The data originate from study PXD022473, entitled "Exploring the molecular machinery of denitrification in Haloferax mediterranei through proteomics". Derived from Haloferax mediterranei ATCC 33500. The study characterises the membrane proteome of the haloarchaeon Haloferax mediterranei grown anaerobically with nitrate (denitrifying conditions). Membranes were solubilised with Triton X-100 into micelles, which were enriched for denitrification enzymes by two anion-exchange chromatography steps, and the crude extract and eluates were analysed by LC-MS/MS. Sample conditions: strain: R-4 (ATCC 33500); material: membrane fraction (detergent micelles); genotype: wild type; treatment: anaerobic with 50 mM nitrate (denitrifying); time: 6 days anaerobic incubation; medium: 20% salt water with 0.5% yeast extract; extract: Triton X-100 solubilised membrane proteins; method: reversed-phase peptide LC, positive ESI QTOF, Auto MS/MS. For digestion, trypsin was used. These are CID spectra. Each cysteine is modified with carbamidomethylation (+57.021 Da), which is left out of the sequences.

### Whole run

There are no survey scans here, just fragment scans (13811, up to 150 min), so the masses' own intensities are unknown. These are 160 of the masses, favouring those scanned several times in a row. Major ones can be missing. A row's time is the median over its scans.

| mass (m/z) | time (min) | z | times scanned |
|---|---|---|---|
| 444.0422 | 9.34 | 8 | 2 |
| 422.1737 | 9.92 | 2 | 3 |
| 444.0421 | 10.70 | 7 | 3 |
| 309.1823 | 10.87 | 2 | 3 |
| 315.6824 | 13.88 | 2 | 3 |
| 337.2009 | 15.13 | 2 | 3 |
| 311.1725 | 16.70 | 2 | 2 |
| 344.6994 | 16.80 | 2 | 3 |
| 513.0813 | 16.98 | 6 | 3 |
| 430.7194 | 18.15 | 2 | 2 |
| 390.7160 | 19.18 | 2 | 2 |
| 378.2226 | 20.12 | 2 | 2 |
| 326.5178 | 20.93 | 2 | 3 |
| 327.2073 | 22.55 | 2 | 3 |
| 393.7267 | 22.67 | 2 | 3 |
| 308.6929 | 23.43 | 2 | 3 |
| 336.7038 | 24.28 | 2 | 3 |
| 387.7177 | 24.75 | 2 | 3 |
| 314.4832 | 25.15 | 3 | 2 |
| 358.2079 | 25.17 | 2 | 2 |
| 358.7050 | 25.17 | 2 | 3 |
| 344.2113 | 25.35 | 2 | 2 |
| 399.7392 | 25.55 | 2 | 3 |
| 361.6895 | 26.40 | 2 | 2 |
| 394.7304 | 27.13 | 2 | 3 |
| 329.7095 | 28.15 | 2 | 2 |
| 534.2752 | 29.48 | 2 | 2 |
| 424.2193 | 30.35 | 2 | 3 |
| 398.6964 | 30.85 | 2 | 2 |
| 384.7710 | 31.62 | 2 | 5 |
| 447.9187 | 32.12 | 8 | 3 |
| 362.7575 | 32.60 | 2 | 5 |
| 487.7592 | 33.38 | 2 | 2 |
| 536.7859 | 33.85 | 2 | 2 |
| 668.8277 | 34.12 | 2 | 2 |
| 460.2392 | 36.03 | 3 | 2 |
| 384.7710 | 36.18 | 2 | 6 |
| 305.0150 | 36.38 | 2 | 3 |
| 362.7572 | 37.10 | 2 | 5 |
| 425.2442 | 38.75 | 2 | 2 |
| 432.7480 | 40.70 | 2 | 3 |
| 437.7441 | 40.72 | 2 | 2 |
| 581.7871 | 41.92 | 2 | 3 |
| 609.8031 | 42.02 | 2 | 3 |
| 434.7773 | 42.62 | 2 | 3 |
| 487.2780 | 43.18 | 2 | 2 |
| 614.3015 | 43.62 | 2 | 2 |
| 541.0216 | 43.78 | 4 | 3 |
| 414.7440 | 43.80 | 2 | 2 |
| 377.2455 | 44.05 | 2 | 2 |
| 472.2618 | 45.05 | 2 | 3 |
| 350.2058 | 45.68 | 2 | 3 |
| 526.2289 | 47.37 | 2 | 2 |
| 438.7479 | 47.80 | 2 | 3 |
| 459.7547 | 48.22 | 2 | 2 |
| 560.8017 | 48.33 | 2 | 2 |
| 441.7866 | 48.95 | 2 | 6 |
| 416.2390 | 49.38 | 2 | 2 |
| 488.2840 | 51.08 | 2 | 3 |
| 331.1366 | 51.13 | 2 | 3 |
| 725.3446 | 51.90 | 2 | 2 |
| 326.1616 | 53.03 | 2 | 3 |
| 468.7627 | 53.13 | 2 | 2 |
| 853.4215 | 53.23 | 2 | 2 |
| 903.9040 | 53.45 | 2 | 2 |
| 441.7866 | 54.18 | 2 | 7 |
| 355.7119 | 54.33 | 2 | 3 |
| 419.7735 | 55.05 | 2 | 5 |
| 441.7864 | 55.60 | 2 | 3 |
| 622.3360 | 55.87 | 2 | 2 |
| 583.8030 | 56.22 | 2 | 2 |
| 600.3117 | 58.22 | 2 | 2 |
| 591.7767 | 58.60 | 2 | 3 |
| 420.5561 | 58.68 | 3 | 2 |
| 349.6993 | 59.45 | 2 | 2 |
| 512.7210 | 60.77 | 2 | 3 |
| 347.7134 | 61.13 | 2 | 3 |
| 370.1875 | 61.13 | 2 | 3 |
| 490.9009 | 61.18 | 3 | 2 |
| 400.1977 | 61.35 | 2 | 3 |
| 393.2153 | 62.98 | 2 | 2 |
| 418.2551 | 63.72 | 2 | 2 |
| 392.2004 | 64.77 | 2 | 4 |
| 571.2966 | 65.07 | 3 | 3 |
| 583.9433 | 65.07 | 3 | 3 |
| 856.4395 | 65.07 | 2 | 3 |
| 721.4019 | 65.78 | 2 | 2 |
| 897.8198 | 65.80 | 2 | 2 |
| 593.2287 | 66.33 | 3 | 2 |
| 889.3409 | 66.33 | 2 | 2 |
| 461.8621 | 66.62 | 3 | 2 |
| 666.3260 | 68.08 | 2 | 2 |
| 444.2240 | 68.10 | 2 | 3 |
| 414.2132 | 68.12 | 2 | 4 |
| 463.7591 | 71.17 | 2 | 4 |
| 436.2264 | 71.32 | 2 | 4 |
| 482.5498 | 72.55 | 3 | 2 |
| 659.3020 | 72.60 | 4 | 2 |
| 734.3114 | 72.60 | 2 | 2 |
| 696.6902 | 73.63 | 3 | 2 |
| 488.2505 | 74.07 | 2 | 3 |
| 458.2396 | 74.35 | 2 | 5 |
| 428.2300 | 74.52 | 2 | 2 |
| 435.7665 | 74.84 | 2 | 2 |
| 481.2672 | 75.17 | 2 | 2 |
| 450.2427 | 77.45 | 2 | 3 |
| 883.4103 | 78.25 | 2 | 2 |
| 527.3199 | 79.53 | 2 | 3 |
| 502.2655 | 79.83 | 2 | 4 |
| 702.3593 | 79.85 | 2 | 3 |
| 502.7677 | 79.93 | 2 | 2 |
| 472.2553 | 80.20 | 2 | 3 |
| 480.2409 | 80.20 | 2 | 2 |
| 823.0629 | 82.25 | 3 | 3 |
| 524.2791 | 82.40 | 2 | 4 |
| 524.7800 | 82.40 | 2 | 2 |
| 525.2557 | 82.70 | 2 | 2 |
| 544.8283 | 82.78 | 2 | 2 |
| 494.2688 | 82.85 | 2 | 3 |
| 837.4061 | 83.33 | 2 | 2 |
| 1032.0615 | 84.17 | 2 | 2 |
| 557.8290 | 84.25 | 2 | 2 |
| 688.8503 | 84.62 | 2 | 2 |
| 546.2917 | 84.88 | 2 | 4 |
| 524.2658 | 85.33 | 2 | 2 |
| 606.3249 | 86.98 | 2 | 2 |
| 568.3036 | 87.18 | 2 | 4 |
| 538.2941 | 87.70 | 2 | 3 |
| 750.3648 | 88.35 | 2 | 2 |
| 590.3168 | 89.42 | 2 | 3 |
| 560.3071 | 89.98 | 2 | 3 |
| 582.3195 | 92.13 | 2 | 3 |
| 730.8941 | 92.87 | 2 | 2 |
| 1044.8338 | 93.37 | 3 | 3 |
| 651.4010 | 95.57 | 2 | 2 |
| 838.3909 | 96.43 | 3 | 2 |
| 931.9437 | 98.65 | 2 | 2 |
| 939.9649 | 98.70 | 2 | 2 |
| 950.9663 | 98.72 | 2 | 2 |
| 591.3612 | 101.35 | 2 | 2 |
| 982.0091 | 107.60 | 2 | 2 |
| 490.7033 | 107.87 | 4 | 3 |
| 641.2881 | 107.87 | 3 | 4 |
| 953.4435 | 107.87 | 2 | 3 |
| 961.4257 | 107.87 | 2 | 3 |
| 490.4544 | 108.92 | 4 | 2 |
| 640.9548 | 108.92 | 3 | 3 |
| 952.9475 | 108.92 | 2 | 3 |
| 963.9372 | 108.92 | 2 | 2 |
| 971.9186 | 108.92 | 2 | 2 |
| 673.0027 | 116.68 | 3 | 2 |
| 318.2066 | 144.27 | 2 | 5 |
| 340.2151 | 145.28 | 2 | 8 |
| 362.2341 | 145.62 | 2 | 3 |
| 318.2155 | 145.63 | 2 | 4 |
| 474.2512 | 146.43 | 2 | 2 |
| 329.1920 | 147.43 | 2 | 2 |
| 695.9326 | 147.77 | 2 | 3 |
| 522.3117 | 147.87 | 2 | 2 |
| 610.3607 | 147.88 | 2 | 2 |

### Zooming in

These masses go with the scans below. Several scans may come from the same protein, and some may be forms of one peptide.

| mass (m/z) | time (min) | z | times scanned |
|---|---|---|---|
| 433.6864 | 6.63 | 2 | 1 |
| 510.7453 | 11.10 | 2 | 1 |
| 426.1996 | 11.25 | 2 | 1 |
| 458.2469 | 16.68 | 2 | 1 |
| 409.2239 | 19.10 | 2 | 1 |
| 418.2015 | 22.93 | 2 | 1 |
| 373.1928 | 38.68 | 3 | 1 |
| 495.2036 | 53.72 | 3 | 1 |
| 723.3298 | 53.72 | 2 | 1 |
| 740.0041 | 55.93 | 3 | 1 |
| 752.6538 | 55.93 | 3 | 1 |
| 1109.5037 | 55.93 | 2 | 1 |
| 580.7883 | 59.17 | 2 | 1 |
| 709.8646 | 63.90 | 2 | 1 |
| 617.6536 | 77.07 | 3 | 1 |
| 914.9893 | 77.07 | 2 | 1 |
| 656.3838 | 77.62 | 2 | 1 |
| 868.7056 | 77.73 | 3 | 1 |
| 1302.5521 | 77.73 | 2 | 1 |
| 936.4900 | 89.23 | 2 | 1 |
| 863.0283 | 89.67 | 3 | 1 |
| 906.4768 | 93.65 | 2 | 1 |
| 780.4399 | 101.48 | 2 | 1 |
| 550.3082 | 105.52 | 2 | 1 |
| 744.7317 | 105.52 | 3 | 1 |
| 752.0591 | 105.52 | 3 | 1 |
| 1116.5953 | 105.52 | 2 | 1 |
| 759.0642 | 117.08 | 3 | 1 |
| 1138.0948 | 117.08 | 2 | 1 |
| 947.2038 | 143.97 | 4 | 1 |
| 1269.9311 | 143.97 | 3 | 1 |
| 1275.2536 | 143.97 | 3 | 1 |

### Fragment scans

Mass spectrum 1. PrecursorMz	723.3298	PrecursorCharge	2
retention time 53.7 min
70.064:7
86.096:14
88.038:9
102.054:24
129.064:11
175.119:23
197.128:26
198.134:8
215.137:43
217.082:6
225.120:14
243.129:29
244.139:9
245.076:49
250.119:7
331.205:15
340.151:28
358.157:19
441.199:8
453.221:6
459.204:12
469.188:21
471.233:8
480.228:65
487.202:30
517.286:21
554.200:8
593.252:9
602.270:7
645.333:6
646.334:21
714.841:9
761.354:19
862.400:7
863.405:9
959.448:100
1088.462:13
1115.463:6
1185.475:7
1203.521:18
Plausible peptides:
1. ELDEPTDEWGVR [99%]
Ion assignments: {"y1+": 175.119, "y3+": 331.205, "y4+": 517.286, "y5+": 646.334, "y6+": 761.354, "y7+": 862.400, "y8+": 959.448, "y8++": 480.228, "y10+": 1203.521, "y10++": 602.270, "b3+": 358.157, "b4+": 487.202, "b9+": 1115.463, "y8-H2O++": 471.233, "y10-H2O++": 593.252, "b2-H2O+": 225.120, "b3-H2O+": 340.151, "b4-H2O+": 469.188, "a1+": 102.054, "a2+": 215.137, "a4+": 459.204, "internal TD": 217.082, "internal DE": 245.076, "imm. P": 70.064, "imm. L/I": 86.096, "imm. D": 88.038}

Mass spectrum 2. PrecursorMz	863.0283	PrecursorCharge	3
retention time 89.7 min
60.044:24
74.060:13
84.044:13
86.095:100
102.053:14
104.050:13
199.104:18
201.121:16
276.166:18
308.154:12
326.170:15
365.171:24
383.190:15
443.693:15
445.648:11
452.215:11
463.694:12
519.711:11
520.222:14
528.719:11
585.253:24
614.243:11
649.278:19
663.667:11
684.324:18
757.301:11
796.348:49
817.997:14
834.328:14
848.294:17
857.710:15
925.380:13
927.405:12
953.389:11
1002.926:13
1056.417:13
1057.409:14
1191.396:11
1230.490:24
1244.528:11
Plausible peptides:
1. [-17.0265]-QLTGSDVQDMEGLSSMEFDEETR [99%]
Ion assignments: {"y2+": 276.166, "y5+": 649.278, "y6+": 796.348, "y7+": 925.380, "y8+": 1056.417, "y8++": 528.719, "y10+": 1230.490, "b3+": 326.170, "b4+": 383.190, "b6+": 585.253, "b7+": 684.324, "b9+": 927.405, "b12+": 1244.528, "y8-H2O++": 519.711, "b5-H2O+": 452.215, "a1+": 84.044, "internal LS": 201.121, "imm. S": 60.044, "imm. T": 74.060, "imm. L/I": 86.095, "imm. M": 104.050}

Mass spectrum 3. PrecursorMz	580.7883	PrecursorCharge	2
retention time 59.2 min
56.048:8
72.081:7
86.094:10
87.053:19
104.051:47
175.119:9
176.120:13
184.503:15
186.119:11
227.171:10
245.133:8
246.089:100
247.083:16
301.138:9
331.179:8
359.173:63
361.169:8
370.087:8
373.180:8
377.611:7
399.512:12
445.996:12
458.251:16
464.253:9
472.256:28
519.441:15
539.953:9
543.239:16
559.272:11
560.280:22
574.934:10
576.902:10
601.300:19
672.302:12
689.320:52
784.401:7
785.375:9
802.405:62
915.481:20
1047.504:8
Plausible peptides:
1. [+43.0058]-AMILEAQGER [90%]
Ion assignments: {"y1+": 175.119, "y5+": 560.280, "y6+": 689.320, "y7+": 802.405, "y8+": 915.481, "y8++": 458.251, "b2+": 246.089, "b3+": 359.173, "b4+": 472.256, "b5+": 601.300, "y6-NH3+": 672.302, "y7-H2O+": 784.401, "y7-NH3+": 785.375, "a3+": 331.179, "internal MI": 245.133, "imm. L/I": 86.094, "imm. M": 104.051}

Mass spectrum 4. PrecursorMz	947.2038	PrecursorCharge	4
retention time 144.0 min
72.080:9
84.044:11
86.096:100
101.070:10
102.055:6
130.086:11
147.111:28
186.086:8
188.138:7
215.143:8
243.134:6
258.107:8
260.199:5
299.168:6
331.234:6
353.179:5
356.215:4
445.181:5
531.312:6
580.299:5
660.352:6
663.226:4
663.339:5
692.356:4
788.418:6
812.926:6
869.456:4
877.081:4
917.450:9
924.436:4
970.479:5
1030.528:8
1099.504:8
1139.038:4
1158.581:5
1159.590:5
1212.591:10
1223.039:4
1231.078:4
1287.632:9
Plausible peptides:
1. ELLGLDDIDDILGQIDEAAEM[+15.9949]NVEQLEQEAEAIK [99%]
Ion assignments: {"y1+": 147.111, "y2+": 260.199, "y3+": 331.234, "y5+": 531.312, "y6+": 660.352, "y7+": 788.418, "y8+": 917.450, "y9+": 1030.528, "y10+": 1158.581, "y11+": 1287.632, "y16++": 924.436, "y22++": 1231.078, "b2+": 243.134, "b3+": 356.215, "b8+": 869.456, "b10+": 1099.504, "b11+": 1212.591, "y1-NH3+": 130.086, "a1+": 102.055, "internal GQ": 186.086, "internal EQ": 258.107, "internal LGQ": 299.168, "imm. V": 72.080, "imm. E-H2O": 84.044, "imm. L/I": 86.096, "imm. Q": 101.070, "y10+ 13C": 1159.590}

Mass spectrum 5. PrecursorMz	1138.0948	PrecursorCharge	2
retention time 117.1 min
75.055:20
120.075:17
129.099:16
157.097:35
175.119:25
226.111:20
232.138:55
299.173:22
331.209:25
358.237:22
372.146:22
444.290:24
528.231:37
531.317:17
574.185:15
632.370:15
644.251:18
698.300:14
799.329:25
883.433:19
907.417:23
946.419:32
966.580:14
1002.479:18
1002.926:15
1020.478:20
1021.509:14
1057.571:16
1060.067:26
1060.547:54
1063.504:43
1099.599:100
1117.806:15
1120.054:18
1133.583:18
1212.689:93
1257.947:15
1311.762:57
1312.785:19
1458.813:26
Plausible peptides:
1. [+43.0058]-IGQGESTTFVLPQELTSLVGR [65%]
Ion assignments: {"y1+": 175.119, "y2+": 232.138, "y3+": 331.209, "y4+": 444.290, "y5+": 531.317, "y6+": 632.370, "y10+": 1099.599, "y11+": 1212.689, "y12+": 1311.762, "y13+": 1458.813, "y20++": 1060.067, "b1+": 157.097, "b5+": 528.231, "b10+": 1063.504, "b7-H2O+": 698.300, "b9-H2O+": 946.419}

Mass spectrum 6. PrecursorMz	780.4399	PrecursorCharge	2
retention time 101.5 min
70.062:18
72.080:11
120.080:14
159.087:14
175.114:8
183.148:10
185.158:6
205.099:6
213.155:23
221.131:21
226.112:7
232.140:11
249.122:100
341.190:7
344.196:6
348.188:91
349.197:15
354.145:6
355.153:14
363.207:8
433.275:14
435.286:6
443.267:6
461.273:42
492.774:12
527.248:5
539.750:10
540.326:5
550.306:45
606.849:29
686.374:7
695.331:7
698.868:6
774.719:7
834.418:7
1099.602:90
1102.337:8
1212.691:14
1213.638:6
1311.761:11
Plausible peptides:
1. TFVLPQELTSLVGR [85%]
Ion assignments: {"y2+": 232.140, "y10+": 1099.602, "y10++": 550.306, "y11+": 1212.691, "y11++": 606.849, "y12+": 1311.761, "b2+": 249.122, "b3+": 348.188, "b4+": 461.273, "b6+": 686.374, "y9-H2O++": 492.774, "b4-H2O+": 443.267, "a2+": 221.131, "a4+": 433.275, "imm. V": 72.080, "imm. F": 120.080}

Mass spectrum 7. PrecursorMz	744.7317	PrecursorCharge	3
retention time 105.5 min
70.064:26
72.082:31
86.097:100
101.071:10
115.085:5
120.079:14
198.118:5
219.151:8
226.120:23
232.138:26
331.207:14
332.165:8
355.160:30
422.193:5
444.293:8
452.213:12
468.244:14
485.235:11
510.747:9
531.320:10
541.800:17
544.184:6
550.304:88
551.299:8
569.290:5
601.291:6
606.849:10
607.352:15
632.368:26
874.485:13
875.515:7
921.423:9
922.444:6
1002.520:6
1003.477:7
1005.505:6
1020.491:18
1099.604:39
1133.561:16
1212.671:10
Relative to scan 6, this peptide measures about 672.31 Da heavier. The peaks in common include that scan's y2+, y10+, y10++, y11+ and y11++. Shifted by that mass: that scan's b2+ to 921.423 (b9+ here), b3+ to 1020.491 (b10+ here), b4+ to 1133.561 (b11+ here).
Plausible peptides:
1. IGQGESTTFVLPQELTSLVGR [99%]
Ion assignments: {"y2+": 232.138, "y3+": 331.207, "y4+": 444.293, "y5+": 531.320, "y6+": 632.368, "y8+": 874.485, "y10+": 1099.604, "y10++": 550.304, "y11+": 1212.671, "y11++": 606.849, "b5+": 485.235, "b9+": 921.423, "b10+": 1020.491, "b11+": 1133.561, "y10-NH3++": 541.800, "b10-NH3+": 1003.477, "internal PQE": 355.160, "internal LPQE": 468.244, "internal PQELT": 569.290, "imm. P": 70.064, "imm. V": 72.082, "imm. L/I": 86.097, "imm. Q": 101.071, "imm. F": 120.079}

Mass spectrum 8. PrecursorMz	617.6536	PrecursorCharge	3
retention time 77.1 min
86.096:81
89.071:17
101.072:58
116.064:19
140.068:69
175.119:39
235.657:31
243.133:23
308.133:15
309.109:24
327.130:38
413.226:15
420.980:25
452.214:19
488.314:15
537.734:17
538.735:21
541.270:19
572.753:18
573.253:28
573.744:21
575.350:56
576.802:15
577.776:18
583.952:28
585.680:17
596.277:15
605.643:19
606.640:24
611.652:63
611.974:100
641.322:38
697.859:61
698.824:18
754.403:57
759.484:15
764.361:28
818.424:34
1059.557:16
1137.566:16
Plausible peptides:
1. QSQILEAQGDAISTVLR with a sodium ion in place of a proton (+21.982 Da); the site is not settled [90%]
Ion assignments: {"y1+": 175.119, "y4+": 488.314, "y5+": 575.350, "y7+": 759.484, "y10+": 1059.557, "y12++": 641.322, "y13++": 697.859, "y14++": 754.403, "y15++": 818.424, "y4-H2O++": 235.657, "b3-NH3+": 327.130, "a1+": 101.072, "precursor-H2O+++": 611.652, "precursor-NH3+++": 611.974, "imm. L/I": 86.096}

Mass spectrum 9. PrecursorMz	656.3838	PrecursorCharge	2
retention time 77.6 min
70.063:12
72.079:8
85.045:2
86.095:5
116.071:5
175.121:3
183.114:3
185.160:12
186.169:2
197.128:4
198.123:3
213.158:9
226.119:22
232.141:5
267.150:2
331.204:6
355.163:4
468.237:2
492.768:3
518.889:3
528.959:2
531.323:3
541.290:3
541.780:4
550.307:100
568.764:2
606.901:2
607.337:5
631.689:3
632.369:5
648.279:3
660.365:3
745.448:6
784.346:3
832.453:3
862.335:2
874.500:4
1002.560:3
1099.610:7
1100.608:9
Against scan 6, the neutral mass is about 248.11 Da lighter. Recurring here: that scan's y2+, y10+ and y10++. Moved by the same mass: scan 6's b4+ to 213.158 (b2+ here).
Plausible peptides:
1. VLPQELTSLVGR [99%]
Ion assignments: {"y1+": 175.121, "y2+": 232.141, "y3+": 331.204, "y5+": 531.323, "y6+": 632.369, "y7+": 745.448, "y8+": 874.500, "y9+": 1002.560, "y10+": 1099.610, "y10++": 550.307, "b2+": 213.158, "y9-H2O++": 492.768, "internal PQ-CO": 198.123, "internal PQ": 226.119, "internal PQE": 355.163, "imm. P": 70.063, "imm. V": 72.079, "imm. L/I": 86.095, "y10+ 13C": 1100.608}

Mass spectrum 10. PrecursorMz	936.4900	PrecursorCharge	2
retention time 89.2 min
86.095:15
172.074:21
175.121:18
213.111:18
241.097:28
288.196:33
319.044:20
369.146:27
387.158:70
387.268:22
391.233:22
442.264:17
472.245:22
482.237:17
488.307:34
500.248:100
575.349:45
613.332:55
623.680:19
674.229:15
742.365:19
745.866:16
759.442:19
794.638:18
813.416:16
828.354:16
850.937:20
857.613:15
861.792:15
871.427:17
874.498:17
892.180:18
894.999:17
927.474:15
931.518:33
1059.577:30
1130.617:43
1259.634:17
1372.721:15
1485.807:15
Relative to scan 8, this peptide measures about 21.03 Da heavier. The peaks in common include scan 8's y1+, y5+ and y10+.
Plausible peptides:
1. [+43.0058]-QSQILEAQGDAISTVLR [90%]
Ion assignments: {"y1+": 175.121, "y3+": 387.268, "y5+": 575.349, "y8+": 874.498, "y9+": 931.518, "y10+": 1059.577, "y11+": 1130.617, "y12+": 1259.634, "y13+": 1372.721, "y14+": 1485.807, "b1+": 172.074, "b3+": 387.158, "b4+": 500.248, "b5+": 613.332, "b6+": 742.365, "b7+": 813.416, "b2-H2O+": 241.097, "b3-H2O+": 369.146, "b4-H2O+": 482.237, "precursor-H2O++": 927.474, "internal SQIL": 442.264, "imm. L/I": 86.095}

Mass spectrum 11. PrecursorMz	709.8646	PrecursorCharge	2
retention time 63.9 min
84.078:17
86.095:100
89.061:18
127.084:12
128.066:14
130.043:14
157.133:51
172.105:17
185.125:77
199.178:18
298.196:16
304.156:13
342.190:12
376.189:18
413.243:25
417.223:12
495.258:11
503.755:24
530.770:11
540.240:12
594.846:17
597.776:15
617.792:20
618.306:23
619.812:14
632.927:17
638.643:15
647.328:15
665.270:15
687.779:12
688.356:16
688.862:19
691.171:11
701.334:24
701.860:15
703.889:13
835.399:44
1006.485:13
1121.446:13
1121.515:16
Plausible peptides:
1. AIIDK[+43.0058]GMETLER [90%]
Ion assignments: {"y2+": 304.156, "y5+": 647.328, "y7+": 835.399, "y8+": 1006.485, "y8++": 503.755, "y9+": 1121.515, "y10++": 617.792, "b2+": 185.125, "b4+": 413.243, "a2+": 157.133, "precursor-NH3++": 701.334, "imm. L/I": 86.095}

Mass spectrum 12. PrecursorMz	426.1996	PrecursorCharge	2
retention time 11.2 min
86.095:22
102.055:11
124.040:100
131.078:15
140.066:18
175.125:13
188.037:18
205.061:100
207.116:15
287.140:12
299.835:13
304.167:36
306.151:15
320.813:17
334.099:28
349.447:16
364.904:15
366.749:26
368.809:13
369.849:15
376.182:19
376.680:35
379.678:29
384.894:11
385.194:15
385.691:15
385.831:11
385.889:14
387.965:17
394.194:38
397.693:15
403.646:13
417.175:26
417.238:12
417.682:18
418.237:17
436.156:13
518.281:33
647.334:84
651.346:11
Plausible peptides:
1. GM[+15.9949]ETLER [95%]
Ion assignments: {"y2+": 304.167, "y3+": 417.238, "y5+": 647.334, "y6++": 397.693, "b2+": 205.061, "y2-NH3+": 287.140, "precursor-NH3++": 417.682, "imm. L/I": 86.095, "imm. E": 102.055}

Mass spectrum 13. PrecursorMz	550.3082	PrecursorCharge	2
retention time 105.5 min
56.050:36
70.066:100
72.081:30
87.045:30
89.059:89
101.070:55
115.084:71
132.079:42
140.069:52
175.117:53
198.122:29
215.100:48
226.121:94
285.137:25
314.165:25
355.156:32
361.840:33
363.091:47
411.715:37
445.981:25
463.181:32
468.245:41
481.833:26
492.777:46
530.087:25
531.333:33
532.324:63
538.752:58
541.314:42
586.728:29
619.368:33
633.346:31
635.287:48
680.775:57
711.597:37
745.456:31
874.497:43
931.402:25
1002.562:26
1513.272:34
Relative to scan 9, the neutral mass is about 212.15 Da lighter. Shared peaks include that scan's y1+, y5+, y7+, y8+ and y9+.
Plausible peptides:
1. PQELTSLVGR [99%]
Ion assignments: {"y1+": 175.117, "y5+": 531.333, "y7+": 745.456, "y8+": 874.497, "y9+": 1002.562, "b2+": 226.121, "b3+": 355.156, "b4+": 468.245, "y9-H2O++": 492.777, "a2+": 198.122, "precursor-H2O++": 541.314, "imm. P": 70.066, "imm. V": 72.081, "imm. Q": 101.070}

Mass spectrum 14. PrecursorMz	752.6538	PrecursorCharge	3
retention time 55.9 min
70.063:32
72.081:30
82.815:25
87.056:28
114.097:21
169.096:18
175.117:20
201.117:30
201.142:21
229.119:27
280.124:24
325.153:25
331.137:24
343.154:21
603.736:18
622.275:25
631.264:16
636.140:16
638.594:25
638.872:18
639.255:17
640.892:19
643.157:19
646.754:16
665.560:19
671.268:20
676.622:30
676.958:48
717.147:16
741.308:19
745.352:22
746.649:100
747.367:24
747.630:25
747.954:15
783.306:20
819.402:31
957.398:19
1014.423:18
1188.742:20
Plausible peptides:
1. EVNPSADVQQAMEQQTSAER with a calcium ion in place of two protons (+37.947 Da) (unlocalised) [40%]
Ion assignments: {"y1+": 175.117, "y7+": 819.402, "y17++": 957.398, "y18++": 1014.423, "y18+++": 676.622, "b2+": 229.119, "b3-H2O+": 325.153, "precursor-H2O+++": 746.649, "imm. P": 70.063, "imm. V": 72.081, "imm. N": 87.056, "y18+++ 13C": 676.958}

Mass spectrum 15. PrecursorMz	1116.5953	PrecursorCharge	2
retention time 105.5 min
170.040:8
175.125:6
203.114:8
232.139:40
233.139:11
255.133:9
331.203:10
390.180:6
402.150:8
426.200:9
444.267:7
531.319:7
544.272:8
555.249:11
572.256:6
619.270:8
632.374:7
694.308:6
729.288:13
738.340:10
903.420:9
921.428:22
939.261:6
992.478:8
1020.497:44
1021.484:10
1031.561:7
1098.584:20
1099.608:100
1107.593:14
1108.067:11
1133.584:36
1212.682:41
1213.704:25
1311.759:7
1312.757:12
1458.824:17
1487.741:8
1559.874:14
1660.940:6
Same neutral mass as scan 7, in a different charge state and at about the same time. The peaks in common include that scan's b10+, b11+, y2+, y3+, y5+, y6+, y10+ and y11+.
Plausible peptides:
1. IGQGESTTFVLPQELTSLVGR [99%]
Ion assignments: {"y2+": 232.139, "y3+": 331.203, "y5+": 531.319, "y6+": 632.374, "y10+": 1099.608, "y11+": 1212.682, "y12+": 1311.759, "y13+": 1458.824, "y14+": 1559.874, "y15+": 1660.940, "y19++": 1031.561, "b6+": 572.256, "b9+": 921.428, "b10+": 1020.497, "b11+": 1133.584, "b14+": 1487.741, "b6-NH3+": 555.249, "b9-H2O+": 903.420, "a6+": 544.272, "precursor-H2O++": 1107.593, "precursor-NH3++": 1108.067}

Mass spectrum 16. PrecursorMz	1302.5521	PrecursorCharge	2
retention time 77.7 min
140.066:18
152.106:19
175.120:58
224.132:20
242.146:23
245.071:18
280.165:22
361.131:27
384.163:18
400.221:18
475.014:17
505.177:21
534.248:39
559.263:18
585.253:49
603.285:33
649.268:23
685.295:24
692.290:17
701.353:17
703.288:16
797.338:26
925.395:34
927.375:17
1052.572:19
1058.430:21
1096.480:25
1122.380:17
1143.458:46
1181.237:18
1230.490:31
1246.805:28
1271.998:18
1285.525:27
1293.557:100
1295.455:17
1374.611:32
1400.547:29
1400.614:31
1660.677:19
Against scan 2, this peptide measures about 17.03 Da heavier. Shared peaks include that scan's y5+, y7+ and y10+. Moved by the same mass: scan 2's b4+ to 400.221, b7+ to 701.353.
Plausible peptides:
1. QLTGSDVQDMEGLSSMEFDEETR [99%]
Ion assignments: {"y1+": 175.120, "y4+": 534.248, "y5+": 649.268, "y7+": 925.395, "y9+": 1143.458, "y10+": 1230.490, "y12+": 1400.614, "y14+": 1660.677, "b2+": 242.146, "b4+": 400.221, "b7+": 701.353, "b13+": 1374.611, "y12-NH3++": 692.290, "b6-NH3+": 585.253, "b10-NH3+": 1058.430, "precursor-H2O++": 1293.557}

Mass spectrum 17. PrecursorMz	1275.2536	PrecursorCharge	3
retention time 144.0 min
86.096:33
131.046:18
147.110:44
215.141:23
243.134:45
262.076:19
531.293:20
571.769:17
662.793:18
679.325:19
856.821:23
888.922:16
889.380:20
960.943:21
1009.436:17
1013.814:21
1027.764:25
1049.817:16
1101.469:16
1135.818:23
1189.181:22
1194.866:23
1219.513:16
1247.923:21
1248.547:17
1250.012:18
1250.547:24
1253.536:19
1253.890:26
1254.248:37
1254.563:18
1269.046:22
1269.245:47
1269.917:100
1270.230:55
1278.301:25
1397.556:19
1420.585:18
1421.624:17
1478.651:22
Plausible peptides: no confident match

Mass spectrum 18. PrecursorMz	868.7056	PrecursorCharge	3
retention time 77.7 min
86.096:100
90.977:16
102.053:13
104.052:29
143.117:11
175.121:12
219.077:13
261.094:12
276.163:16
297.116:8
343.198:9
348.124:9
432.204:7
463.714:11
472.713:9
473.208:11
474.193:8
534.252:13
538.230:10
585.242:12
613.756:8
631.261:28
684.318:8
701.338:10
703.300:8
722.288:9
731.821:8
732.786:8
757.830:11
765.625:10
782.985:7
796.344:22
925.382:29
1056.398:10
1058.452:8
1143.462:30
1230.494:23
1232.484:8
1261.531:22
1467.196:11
Same neutral mass as scan 16, in a different charge state and at about the same time. Recurring here: that scan's b7+, y1+, y4+, y7+, y9+ and y10+.
Plausible peptides:
1. QLTGSDVQDMEGLSSMEFDEETR [90%]
Ion assignments: {"y1+": 175.121, "y2+": 276.163, "y4+": 534.252, "y6+": 796.344, "y7+": 925.382, "y9+": 1143.462, "y10+": 1230.494, "b3+": 343.198, "b7+": 701.338, "b12+": 1261.531, "y5-H2O+": 631.261, "b6-NH3+": 585.242, "b7-NH3+": 684.318, "b10-NH3+": 1058.452, "internal SME": 348.124, "imm. L/I": 86.096, "imm. M": 104.052}

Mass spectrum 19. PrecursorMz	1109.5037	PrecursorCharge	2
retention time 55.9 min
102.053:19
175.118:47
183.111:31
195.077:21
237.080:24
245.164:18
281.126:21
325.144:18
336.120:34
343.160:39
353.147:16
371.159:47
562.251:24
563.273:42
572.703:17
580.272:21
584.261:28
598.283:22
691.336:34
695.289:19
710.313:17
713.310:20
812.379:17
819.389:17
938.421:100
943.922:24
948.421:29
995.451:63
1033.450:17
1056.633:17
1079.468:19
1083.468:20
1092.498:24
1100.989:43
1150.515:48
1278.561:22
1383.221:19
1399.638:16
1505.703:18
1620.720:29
Plausible peptides:
1. EVNPSADVQQAMEQQTSAER [99%]
Ion assignments: {"y1+": 175.118, "y5+": 563.273, "y6+": 691.336, "y7+": 819.389, "y8+": 948.421, "y9+": 1079.468, "y10+": 1150.515, "y11+": 1278.561, "y13+": 1505.703, "y14+": 1620.720, "y17++": 938.421, "y18++": 995.451, "b3+": 343.160, "b6+": 598.283, "b7+": 713.310, "b8+": 812.379, "b13+": 1399.638, "b3-H2O+": 325.144, "b6-H2O+": 580.272, "b7-H2O+": 695.289, "precursor-NH3++": 1100.989}

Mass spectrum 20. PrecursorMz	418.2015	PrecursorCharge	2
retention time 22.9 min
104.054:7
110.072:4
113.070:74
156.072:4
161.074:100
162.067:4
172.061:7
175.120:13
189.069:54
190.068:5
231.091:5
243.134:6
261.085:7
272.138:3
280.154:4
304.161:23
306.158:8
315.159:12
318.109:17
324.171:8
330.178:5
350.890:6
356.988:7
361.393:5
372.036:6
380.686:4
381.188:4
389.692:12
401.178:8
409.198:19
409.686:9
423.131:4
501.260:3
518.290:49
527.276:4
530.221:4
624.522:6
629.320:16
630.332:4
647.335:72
Compared with scan 12, the neutral mass is about 16.00 Da lighter. The peaks in common include scan 12's y2+ and y5+. Shifted by that mass, divided by the ion's charge: that scan's b2+ to 189.069, y6++ to 389.692.
Plausible peptides:
1. GMETLER [98%]
Ion assignments: {"y1+": 175.120, "y2+": 304.161, "y4+": 518.290, "y5+": 647.335, "y5++": 324.171, "y6++": 389.692, "b2+": 189.069, "b3+": 318.109, "y5-H2O+": 629.320, "y6-H2O++": 380.686, "a2+": 161.074, "precursor-H2O++": 409.198, "precursor-NH3++": 409.686, "internal LE": 243.134, "imm. M": 104.054}

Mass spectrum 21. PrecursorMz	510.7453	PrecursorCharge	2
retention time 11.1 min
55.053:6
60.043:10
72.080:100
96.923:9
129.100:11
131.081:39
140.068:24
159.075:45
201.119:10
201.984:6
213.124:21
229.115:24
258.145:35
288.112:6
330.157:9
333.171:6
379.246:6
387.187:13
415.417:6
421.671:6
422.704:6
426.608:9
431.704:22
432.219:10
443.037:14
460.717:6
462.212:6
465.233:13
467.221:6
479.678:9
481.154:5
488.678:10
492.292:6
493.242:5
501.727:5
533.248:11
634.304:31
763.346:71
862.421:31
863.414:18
Plausible peptides:
1. SAVETAEGEK [99%]
Ion assignments: {"y3+": 333.171, "y4+": 462.212, "y5+": 533.248, "y6+": 634.304, "y7+": 763.346, "y8+": 862.421, "y8++": 431.704, "y9++": 467.221, "b2+": 159.075, "b3+": 258.145, "b4+": 387.187, "y1-H2O+": 129.100, "y8-H2O++": 422.704, "a1+": 60.043, "a2+": 131.081, "precursor-H2O++": 501.727, "internal VE-CO": 201.119, "internal VE": 229.115, "imm. V": 72.080}

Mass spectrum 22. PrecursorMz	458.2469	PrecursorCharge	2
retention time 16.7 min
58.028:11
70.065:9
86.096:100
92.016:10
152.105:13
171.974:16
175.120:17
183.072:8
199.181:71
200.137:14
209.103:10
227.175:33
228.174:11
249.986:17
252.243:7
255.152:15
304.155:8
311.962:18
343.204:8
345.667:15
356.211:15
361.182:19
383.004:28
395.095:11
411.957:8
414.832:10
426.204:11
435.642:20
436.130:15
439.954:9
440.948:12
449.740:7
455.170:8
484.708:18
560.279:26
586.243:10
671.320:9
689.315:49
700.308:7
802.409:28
Against scan 3, this peptide measures about 245.08 Da lighter. The peaks in common include scan 3's y1+, y5+, y6+ and y7+. Shifted by that mass: that scan's b4+ to 227.175 (b2+ here), b5+ to 356.211 (b3+ here).
Plausible peptides:
1. ILEAQGER [98%]
Ion assignments: {"y1+": 175.120, "y3+": 361.182, "y5+": 560.279, "y6+": 689.315, "y7+": 802.409, "b2+": 227.175, "b3+": 356.211, "y6-H2O+": 671.320, "a2+": 199.181, "precursor-NH3++": 449.740, "imm. L/I": 86.096}

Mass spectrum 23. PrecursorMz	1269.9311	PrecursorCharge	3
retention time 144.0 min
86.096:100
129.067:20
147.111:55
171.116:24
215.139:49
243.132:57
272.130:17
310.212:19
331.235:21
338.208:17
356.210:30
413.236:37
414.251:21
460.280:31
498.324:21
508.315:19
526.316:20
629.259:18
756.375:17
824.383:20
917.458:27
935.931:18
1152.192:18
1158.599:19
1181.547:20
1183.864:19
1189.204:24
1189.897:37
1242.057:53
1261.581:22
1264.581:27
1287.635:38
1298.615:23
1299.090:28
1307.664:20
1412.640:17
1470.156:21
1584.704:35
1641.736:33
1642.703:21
Plausible peptides:
1. ELLGLDDIDDILGQIDEAAEM[+15.9949]NVEQLEQEAEAIK, carrying a sodium ion in place of a proton (+21.982 Da) at an undetermined site [40%]
Ion assignments: {"y1+": 147.111, "y3+": 331.235, "y4+": 460.280, "y8+": 917.458, "y10+": 1158.599, "y11+": 1287.635, "y14++": 824.383, "y22++": 1242.057, "y23++": 1298.615, "y25++": 1412.640, "y26++": 1470.156, "y29++": 1641.736, "b2+": 243.132, "b3+": 356.210, "b4+": 413.236, "b5+": 526.316, "b7+": 756.375, "b3-H2O+": 338.208, "b5-H2O+": 508.315, "b12-H2O+": 1307.664, "a2+": 215.139, "a5+": 498.324, "imm. L/I": 86.096}

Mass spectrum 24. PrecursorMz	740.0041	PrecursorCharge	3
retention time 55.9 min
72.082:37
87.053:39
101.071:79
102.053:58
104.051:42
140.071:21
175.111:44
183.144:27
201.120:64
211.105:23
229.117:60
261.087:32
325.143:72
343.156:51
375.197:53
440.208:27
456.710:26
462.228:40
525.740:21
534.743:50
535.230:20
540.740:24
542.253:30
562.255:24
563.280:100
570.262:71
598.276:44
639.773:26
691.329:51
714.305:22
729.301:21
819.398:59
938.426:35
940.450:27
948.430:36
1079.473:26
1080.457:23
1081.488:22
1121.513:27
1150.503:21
Same neutral mass as scan 19, at another charge and at about the same time. The peaks in common include that scan's b6+, y5+, y6+, y7+, y8+, y9+, y10+ and y17++.
Plausible peptides:
1. EVNPSADVQQAMEQQTSAER [99%]
Ion assignments: {"y3+": 375.197, "y4+": 462.228, "y5+": 563.280, "y6+": 691.329, "y7+": 819.398, "y8+": 948.430, "y9+": 1079.473, "y10+": 1150.503, "y17++": 938.426, "b2+": 229.117, "b3+": 343.156, "b4+": 440.208, "b6+": 598.276, "b9+": 940.450, "b2-H2O+": 211.105, "b3-H2O+": 325.143, "b11-H2O+": 1121.513, "a1+": 102.053, "a2+": 201.120, "internal ME": 261.087, "imm. V": 72.082, "imm. Q": 101.071, "imm. M": 104.051}

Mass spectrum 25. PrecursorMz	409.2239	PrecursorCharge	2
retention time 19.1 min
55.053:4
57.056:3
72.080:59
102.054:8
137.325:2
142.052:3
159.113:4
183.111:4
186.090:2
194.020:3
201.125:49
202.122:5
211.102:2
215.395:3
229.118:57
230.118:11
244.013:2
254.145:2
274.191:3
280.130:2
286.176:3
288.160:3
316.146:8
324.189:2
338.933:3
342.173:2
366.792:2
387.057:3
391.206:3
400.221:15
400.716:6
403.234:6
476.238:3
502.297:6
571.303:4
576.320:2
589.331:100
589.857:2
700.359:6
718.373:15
Plausible peptides:
1. VESVEVR [99%]
Ion assignments: {"y2+": 274.191, "y3+": 403.234, "y4+": 502.297, "y5+": 589.331, "y6+": 718.373, "b2+": 229.118, "b3+": 316.146, "y6-H2O+": 700.359, "a2+": 201.125, "a3+": 288.160, "precursor-H2O++": 400.221, "precursor-NH3++": 400.716, "imm. V": 72.080, "imm. E": 102.054, "b2+ 13C": 230.118}

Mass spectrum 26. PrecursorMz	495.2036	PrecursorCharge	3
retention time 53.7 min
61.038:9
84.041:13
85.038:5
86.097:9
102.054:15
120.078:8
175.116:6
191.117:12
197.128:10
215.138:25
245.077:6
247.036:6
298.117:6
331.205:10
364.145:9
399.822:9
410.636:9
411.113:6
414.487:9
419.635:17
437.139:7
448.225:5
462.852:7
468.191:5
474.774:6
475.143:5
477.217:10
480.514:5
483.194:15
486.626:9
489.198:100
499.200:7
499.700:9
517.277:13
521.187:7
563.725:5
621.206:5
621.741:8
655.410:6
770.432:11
Plausible peptides: no peptide assigned

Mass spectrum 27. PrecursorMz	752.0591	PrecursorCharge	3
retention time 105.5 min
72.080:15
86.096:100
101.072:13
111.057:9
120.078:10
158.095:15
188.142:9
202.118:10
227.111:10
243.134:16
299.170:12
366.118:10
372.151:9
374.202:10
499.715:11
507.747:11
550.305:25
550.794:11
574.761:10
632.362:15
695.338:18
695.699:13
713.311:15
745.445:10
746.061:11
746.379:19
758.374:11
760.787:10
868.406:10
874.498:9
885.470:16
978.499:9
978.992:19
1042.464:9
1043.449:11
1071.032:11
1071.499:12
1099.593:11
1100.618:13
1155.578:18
Plausible peptides:
1. IGQGESTTFVLPQELTSLVGR, carrying a sodium ion in place of a proton (+21.982 Da) at an undetermined site [40%]
Ion assignments: {"y6+": 632.362, "y7+": 745.445, "y8+": 874.498, "y10+": 1099.593, "y10++": 550.305, "y18++": 978.499, "y20++": 1071.032, "b3+": 299.170, "b10+": 1042.464, "b11+": 1155.578, "y1-NH3+": 158.095, "precursor-H2O+++": 746.061, "precursor-NH3+++": 746.379, "imm. V": 72.080, "imm. L/I": 86.096, "imm. F": 120.078, "y18++ 13C": 978.992}

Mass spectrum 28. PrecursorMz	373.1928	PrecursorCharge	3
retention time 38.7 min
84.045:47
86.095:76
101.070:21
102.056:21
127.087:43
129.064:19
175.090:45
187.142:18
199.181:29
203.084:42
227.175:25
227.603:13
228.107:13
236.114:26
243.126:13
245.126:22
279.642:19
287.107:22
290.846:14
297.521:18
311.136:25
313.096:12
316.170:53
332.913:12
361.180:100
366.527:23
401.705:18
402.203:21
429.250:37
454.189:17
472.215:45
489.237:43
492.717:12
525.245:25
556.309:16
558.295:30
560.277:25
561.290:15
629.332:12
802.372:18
Compared with scan 3, the neutral mass is about 43.01 Da lighter. Recurring here: scan 3's y5+. Shifted by that mass: that scan's b2+ to 203.084, b3+ to 316.170, b4+ to 429.250, b5+ to 558.295.
Plausible peptides:
1. AMILEAQGER [99%]
Ion assignments: {"y3+": 361.180, "y4+": 489.237, "y4++": 245.126, "y5+": 560.277, "y7++": 401.705, "b2+": 203.084, "b3+": 316.170, "b4+": 429.250, "b5+": 558.295, "b6+": 629.332, "y4-NH3+": 472.215, "a2+": 175.090, "internal IL-CO": 199.181, "internal IL": 227.175, "imm. E-H2O": 84.045, "imm. L/I": 86.095, "imm. Q": 101.070, "imm. E": 102.056}

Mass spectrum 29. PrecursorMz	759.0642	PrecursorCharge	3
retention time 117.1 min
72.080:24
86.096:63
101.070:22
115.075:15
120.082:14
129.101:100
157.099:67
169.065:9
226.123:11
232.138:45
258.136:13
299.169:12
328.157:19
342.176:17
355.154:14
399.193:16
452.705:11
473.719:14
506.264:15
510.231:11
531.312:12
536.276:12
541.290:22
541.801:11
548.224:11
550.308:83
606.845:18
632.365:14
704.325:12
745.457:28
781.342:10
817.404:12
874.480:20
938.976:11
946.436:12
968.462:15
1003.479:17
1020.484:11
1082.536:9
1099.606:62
Plausible peptides:
1. [+43.0058]-IGQGESTTFVLPQELTSLVGR [40%]
Ion assignments: {"y2+": 232.138, "y6+": 632.365, "y7+": 745.457, "y10+": 1099.606, "y10++": 550.308, "y11++": 606.845, "y16++": 874.480, "b1+": 157.099, "b3+": 342.176, "b4+": 399.193, "y10-NH3++": 541.801, "b5-H2O+": 510.231, "b9-H2O+": 946.436, "a1+": 129.101, "imm. V": 72.080, "imm. L/I": 86.096, "imm. Q": 101.070, "imm. F": 120.082}

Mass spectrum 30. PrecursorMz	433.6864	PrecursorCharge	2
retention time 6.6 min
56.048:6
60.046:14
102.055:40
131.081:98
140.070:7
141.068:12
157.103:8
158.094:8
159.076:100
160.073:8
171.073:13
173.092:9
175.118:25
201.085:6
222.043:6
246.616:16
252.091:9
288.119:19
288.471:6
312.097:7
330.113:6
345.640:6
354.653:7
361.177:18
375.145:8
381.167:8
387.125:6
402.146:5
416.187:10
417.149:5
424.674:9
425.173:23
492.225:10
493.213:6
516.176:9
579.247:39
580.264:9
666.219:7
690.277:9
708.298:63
Plausible peptides:
1. SAESMGER [99%]
Ion assignments: {"y1+": 175.118, "y3+": 361.177, "y4+": 492.225, "y4++": 246.616, "y5+": 579.247, "y6+": 708.298, "y6++": 354.653, "b2+": 159.076, "b3+": 288.119, "b4+": 375.145, "y1-NH3+": 158.094, "y6-H2O+": 690.277, "y7-H2O++": 381.167, "b2-H2O+": 141.068, "a2+": 131.081, "precursor-H2O++": 424.674, "precursor-NH3++": 425.173, "internal AE-CO": 173.092, "internal AE": 201.085, "imm. E": 102.055}

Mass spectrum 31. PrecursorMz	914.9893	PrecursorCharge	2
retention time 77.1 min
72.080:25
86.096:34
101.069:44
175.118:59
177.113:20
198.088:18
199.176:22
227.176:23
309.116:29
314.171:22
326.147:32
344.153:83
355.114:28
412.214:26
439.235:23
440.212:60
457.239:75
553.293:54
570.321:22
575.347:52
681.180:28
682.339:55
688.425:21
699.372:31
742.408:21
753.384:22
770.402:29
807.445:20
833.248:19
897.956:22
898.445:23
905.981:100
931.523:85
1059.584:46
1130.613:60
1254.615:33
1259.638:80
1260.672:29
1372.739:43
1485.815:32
Compared with scan 8, the neutral mass is about 21.97 Da lighter. The peaks in common include that scan's y1+ and y5+. Moved by the same mass, divided by the ion's charge: scan 8's y15++ to 807.445.
Plausible peptides:
1. QSQILEAQGDAISTVLR [99%]
Ion assignments: {"y1+": 175.118, "y5+": 575.347, "y6+": 688.425, "y9+": 931.523, "y10+": 1059.584, "y11+": 1130.613, "y12+": 1259.638, "y13+": 1372.739, "y14+": 1485.815, "y15++": 807.445, "b3+": 344.153, "b4+": 457.239, "b5+": 570.321, "b6+": 699.372, "b7+": 770.402, "b8+": 898.445, "b12+": 1254.615, "b2-H2O+": 198.088, "b3-H2O+": 326.147, "b4-H2O+": 439.235, "b4-NH3+": 440.212, "b5-NH3+": 553.293, "b6-NH3+": 682.339, "b7-NH3+": 753.384, "a1+": 101.069, "a7+": 742.408, "precursor-H2O++": 905.981, "internal IL": 227.176, "internal LEA": 314.171, "imm. V": 72.080, "imm. L/I": 86.096}

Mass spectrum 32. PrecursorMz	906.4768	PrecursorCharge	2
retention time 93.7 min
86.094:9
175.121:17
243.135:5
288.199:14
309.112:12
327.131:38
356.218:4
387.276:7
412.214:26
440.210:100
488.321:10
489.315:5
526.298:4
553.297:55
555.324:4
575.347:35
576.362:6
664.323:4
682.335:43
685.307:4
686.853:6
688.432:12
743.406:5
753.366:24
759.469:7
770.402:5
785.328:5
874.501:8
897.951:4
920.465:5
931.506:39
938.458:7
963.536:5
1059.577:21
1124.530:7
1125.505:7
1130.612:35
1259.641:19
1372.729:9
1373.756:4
Relative to scan 31, this peptide measures about 17.02 Da lighter. Shared peaks include that scan's y1+, y5+, y6+, y9+, y10+, y11+, y12+ and y13+. Shifted by that mass: that scan's b3+ to 327.131, b4+ to 440.210, b5+ to 553.297, b6+ to 682.335, b7+ to 753.366.
Plausible peptides:
1. [-17.0265]-QSQILEAQGDAISTVLR [99%]
Ion assignments: {"y1+": 175.121, "y2+": 288.199, "y3+": 387.276, "y4+": 488.321, "y5+": 575.347, "y6+": 688.432, "y7+": 759.469, "y8+": 874.501, "y9+": 931.506, "y10+": 1059.577, "y11+": 1130.612, "y12+": 1259.641, "y13+": 1372.729, "y14++": 743.406, "b3+": 327.131, "b4+": 440.210, "b5+": 553.297, "b6+": 682.335, "b7+": 753.366, "b9+": 938.458, "b11+": 1124.530, "b6-H2O+": 664.323, "b9-H2O+": 920.465, "precursor-NH3++": 897.951, "internal LE": 243.135, "internal ILE": 356.218, "imm. L/I": 86.094}

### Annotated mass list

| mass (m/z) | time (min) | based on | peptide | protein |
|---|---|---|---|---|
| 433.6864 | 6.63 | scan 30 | SAESMGER | hflC |
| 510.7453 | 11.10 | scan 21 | SAVETAEGEK | hflC |
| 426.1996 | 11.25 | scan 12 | GM[+15.9949]ETLER | hflC |
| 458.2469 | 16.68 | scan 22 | ILEAQGER | hflC |
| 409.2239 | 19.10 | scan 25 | VESVEVR | hflC |
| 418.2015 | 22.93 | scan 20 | GMETLER | hflC |
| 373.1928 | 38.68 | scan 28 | AMILEAQGER | hflC |
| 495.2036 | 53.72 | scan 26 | unassigned | - |
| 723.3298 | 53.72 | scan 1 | ELDEPTDEWGVR | hflC |
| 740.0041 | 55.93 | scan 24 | EVNPSADVQQAMEQQTSAER | hflC |
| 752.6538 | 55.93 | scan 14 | EVNPSADVQQAMEQQTSAER, carrying a calcium ion in place of two protons (+37.947 Da) at an undetermined site (only a guess) | hflC, if the peptide is right |
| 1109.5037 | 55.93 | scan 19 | EVNPSADVQQAMEQQTSAER | hflC |
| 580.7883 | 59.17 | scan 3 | [+43.0058]-AMILEAQGER | hflC |
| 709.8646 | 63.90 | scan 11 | AIIDK[+43.0058]GMETLER | hflC |
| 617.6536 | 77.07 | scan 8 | QSQILEAQGDAISTVLR, carrying a sodium ion in place of a proton (+21.982 Da) at an undetermined site | hflC |
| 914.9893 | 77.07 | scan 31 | QSQILEAQGDAISTVLR | hflC |
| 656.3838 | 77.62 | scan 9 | VLPQELTSLVGR | hflC |
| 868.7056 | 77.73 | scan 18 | QLTGSDVQDMEGLSSMEFDEETR | hflC |
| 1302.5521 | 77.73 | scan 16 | QLTGSDVQDMEGLSSMEFDEETR | hflC |
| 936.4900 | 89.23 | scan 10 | [+43.0058]-QSQILEAQGDAISTVLR | hflC |
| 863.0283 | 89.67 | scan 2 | [-17.0265]-QLTGSDVQDMEGLSSMEFDEETR | hflC |
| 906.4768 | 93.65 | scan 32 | [-17.0265]-QSQILEAQGDAISTVLR | hflC |
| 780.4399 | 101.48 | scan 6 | TFVLPQELTSLVGR | hflC |
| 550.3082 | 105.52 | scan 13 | PQELTSLVGR | hflC |
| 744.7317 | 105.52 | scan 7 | IGQGESTTFVLPQELTSLVGR | hflC |
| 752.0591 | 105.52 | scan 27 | IGQGESTTFVLPQELTSLVGR plus a sodium ion in place of a proton (+21.982 Da), site not determined (only a guess) | hflC, if the peptide is right |
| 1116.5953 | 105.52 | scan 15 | IGQGESTTFVLPQELTSLVGR | hflC |
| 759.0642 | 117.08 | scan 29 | [+43.0058]-IGQGESTTFVLPQELTSLVGR (only a guess) | hflC, if the peptide is right |
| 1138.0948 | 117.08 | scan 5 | [+43.0058]-IGQGESTTFVLPQELTSLVGR (uncertain) | hflC, if the peptide is right |
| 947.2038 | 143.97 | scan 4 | ELLGLDDIDDILGQIDEAAEM[+15.9949]NVEQLEQEAEAIK | hflC |
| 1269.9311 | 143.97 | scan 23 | ELLGLDDIDDILGQIDEAAEM[+15.9949]NVEQLEQEAEAIK with a sodium ion in place of a proton (+21.982 Da); the site is not settled (only a guess) | hflC, if the peptide is right |
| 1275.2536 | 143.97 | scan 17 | unassigned | - |

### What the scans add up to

- Scans 1, 2, 3, 4, 6, 7, 8, 9, 10, 11, 12, 13, 15, 16, 18, 19, 20, 21, 22, 24, 25, 28, 30, 31 and 32: 16 peptides of Phosphoesterase (hflC, I3R2N0). These scans cover residues 154-192, 196-205, 207-216, 228-244, 247-287 and 291-347 of its 426 residues. Scans 5, 14, 23, 27 and 29 may belong here too.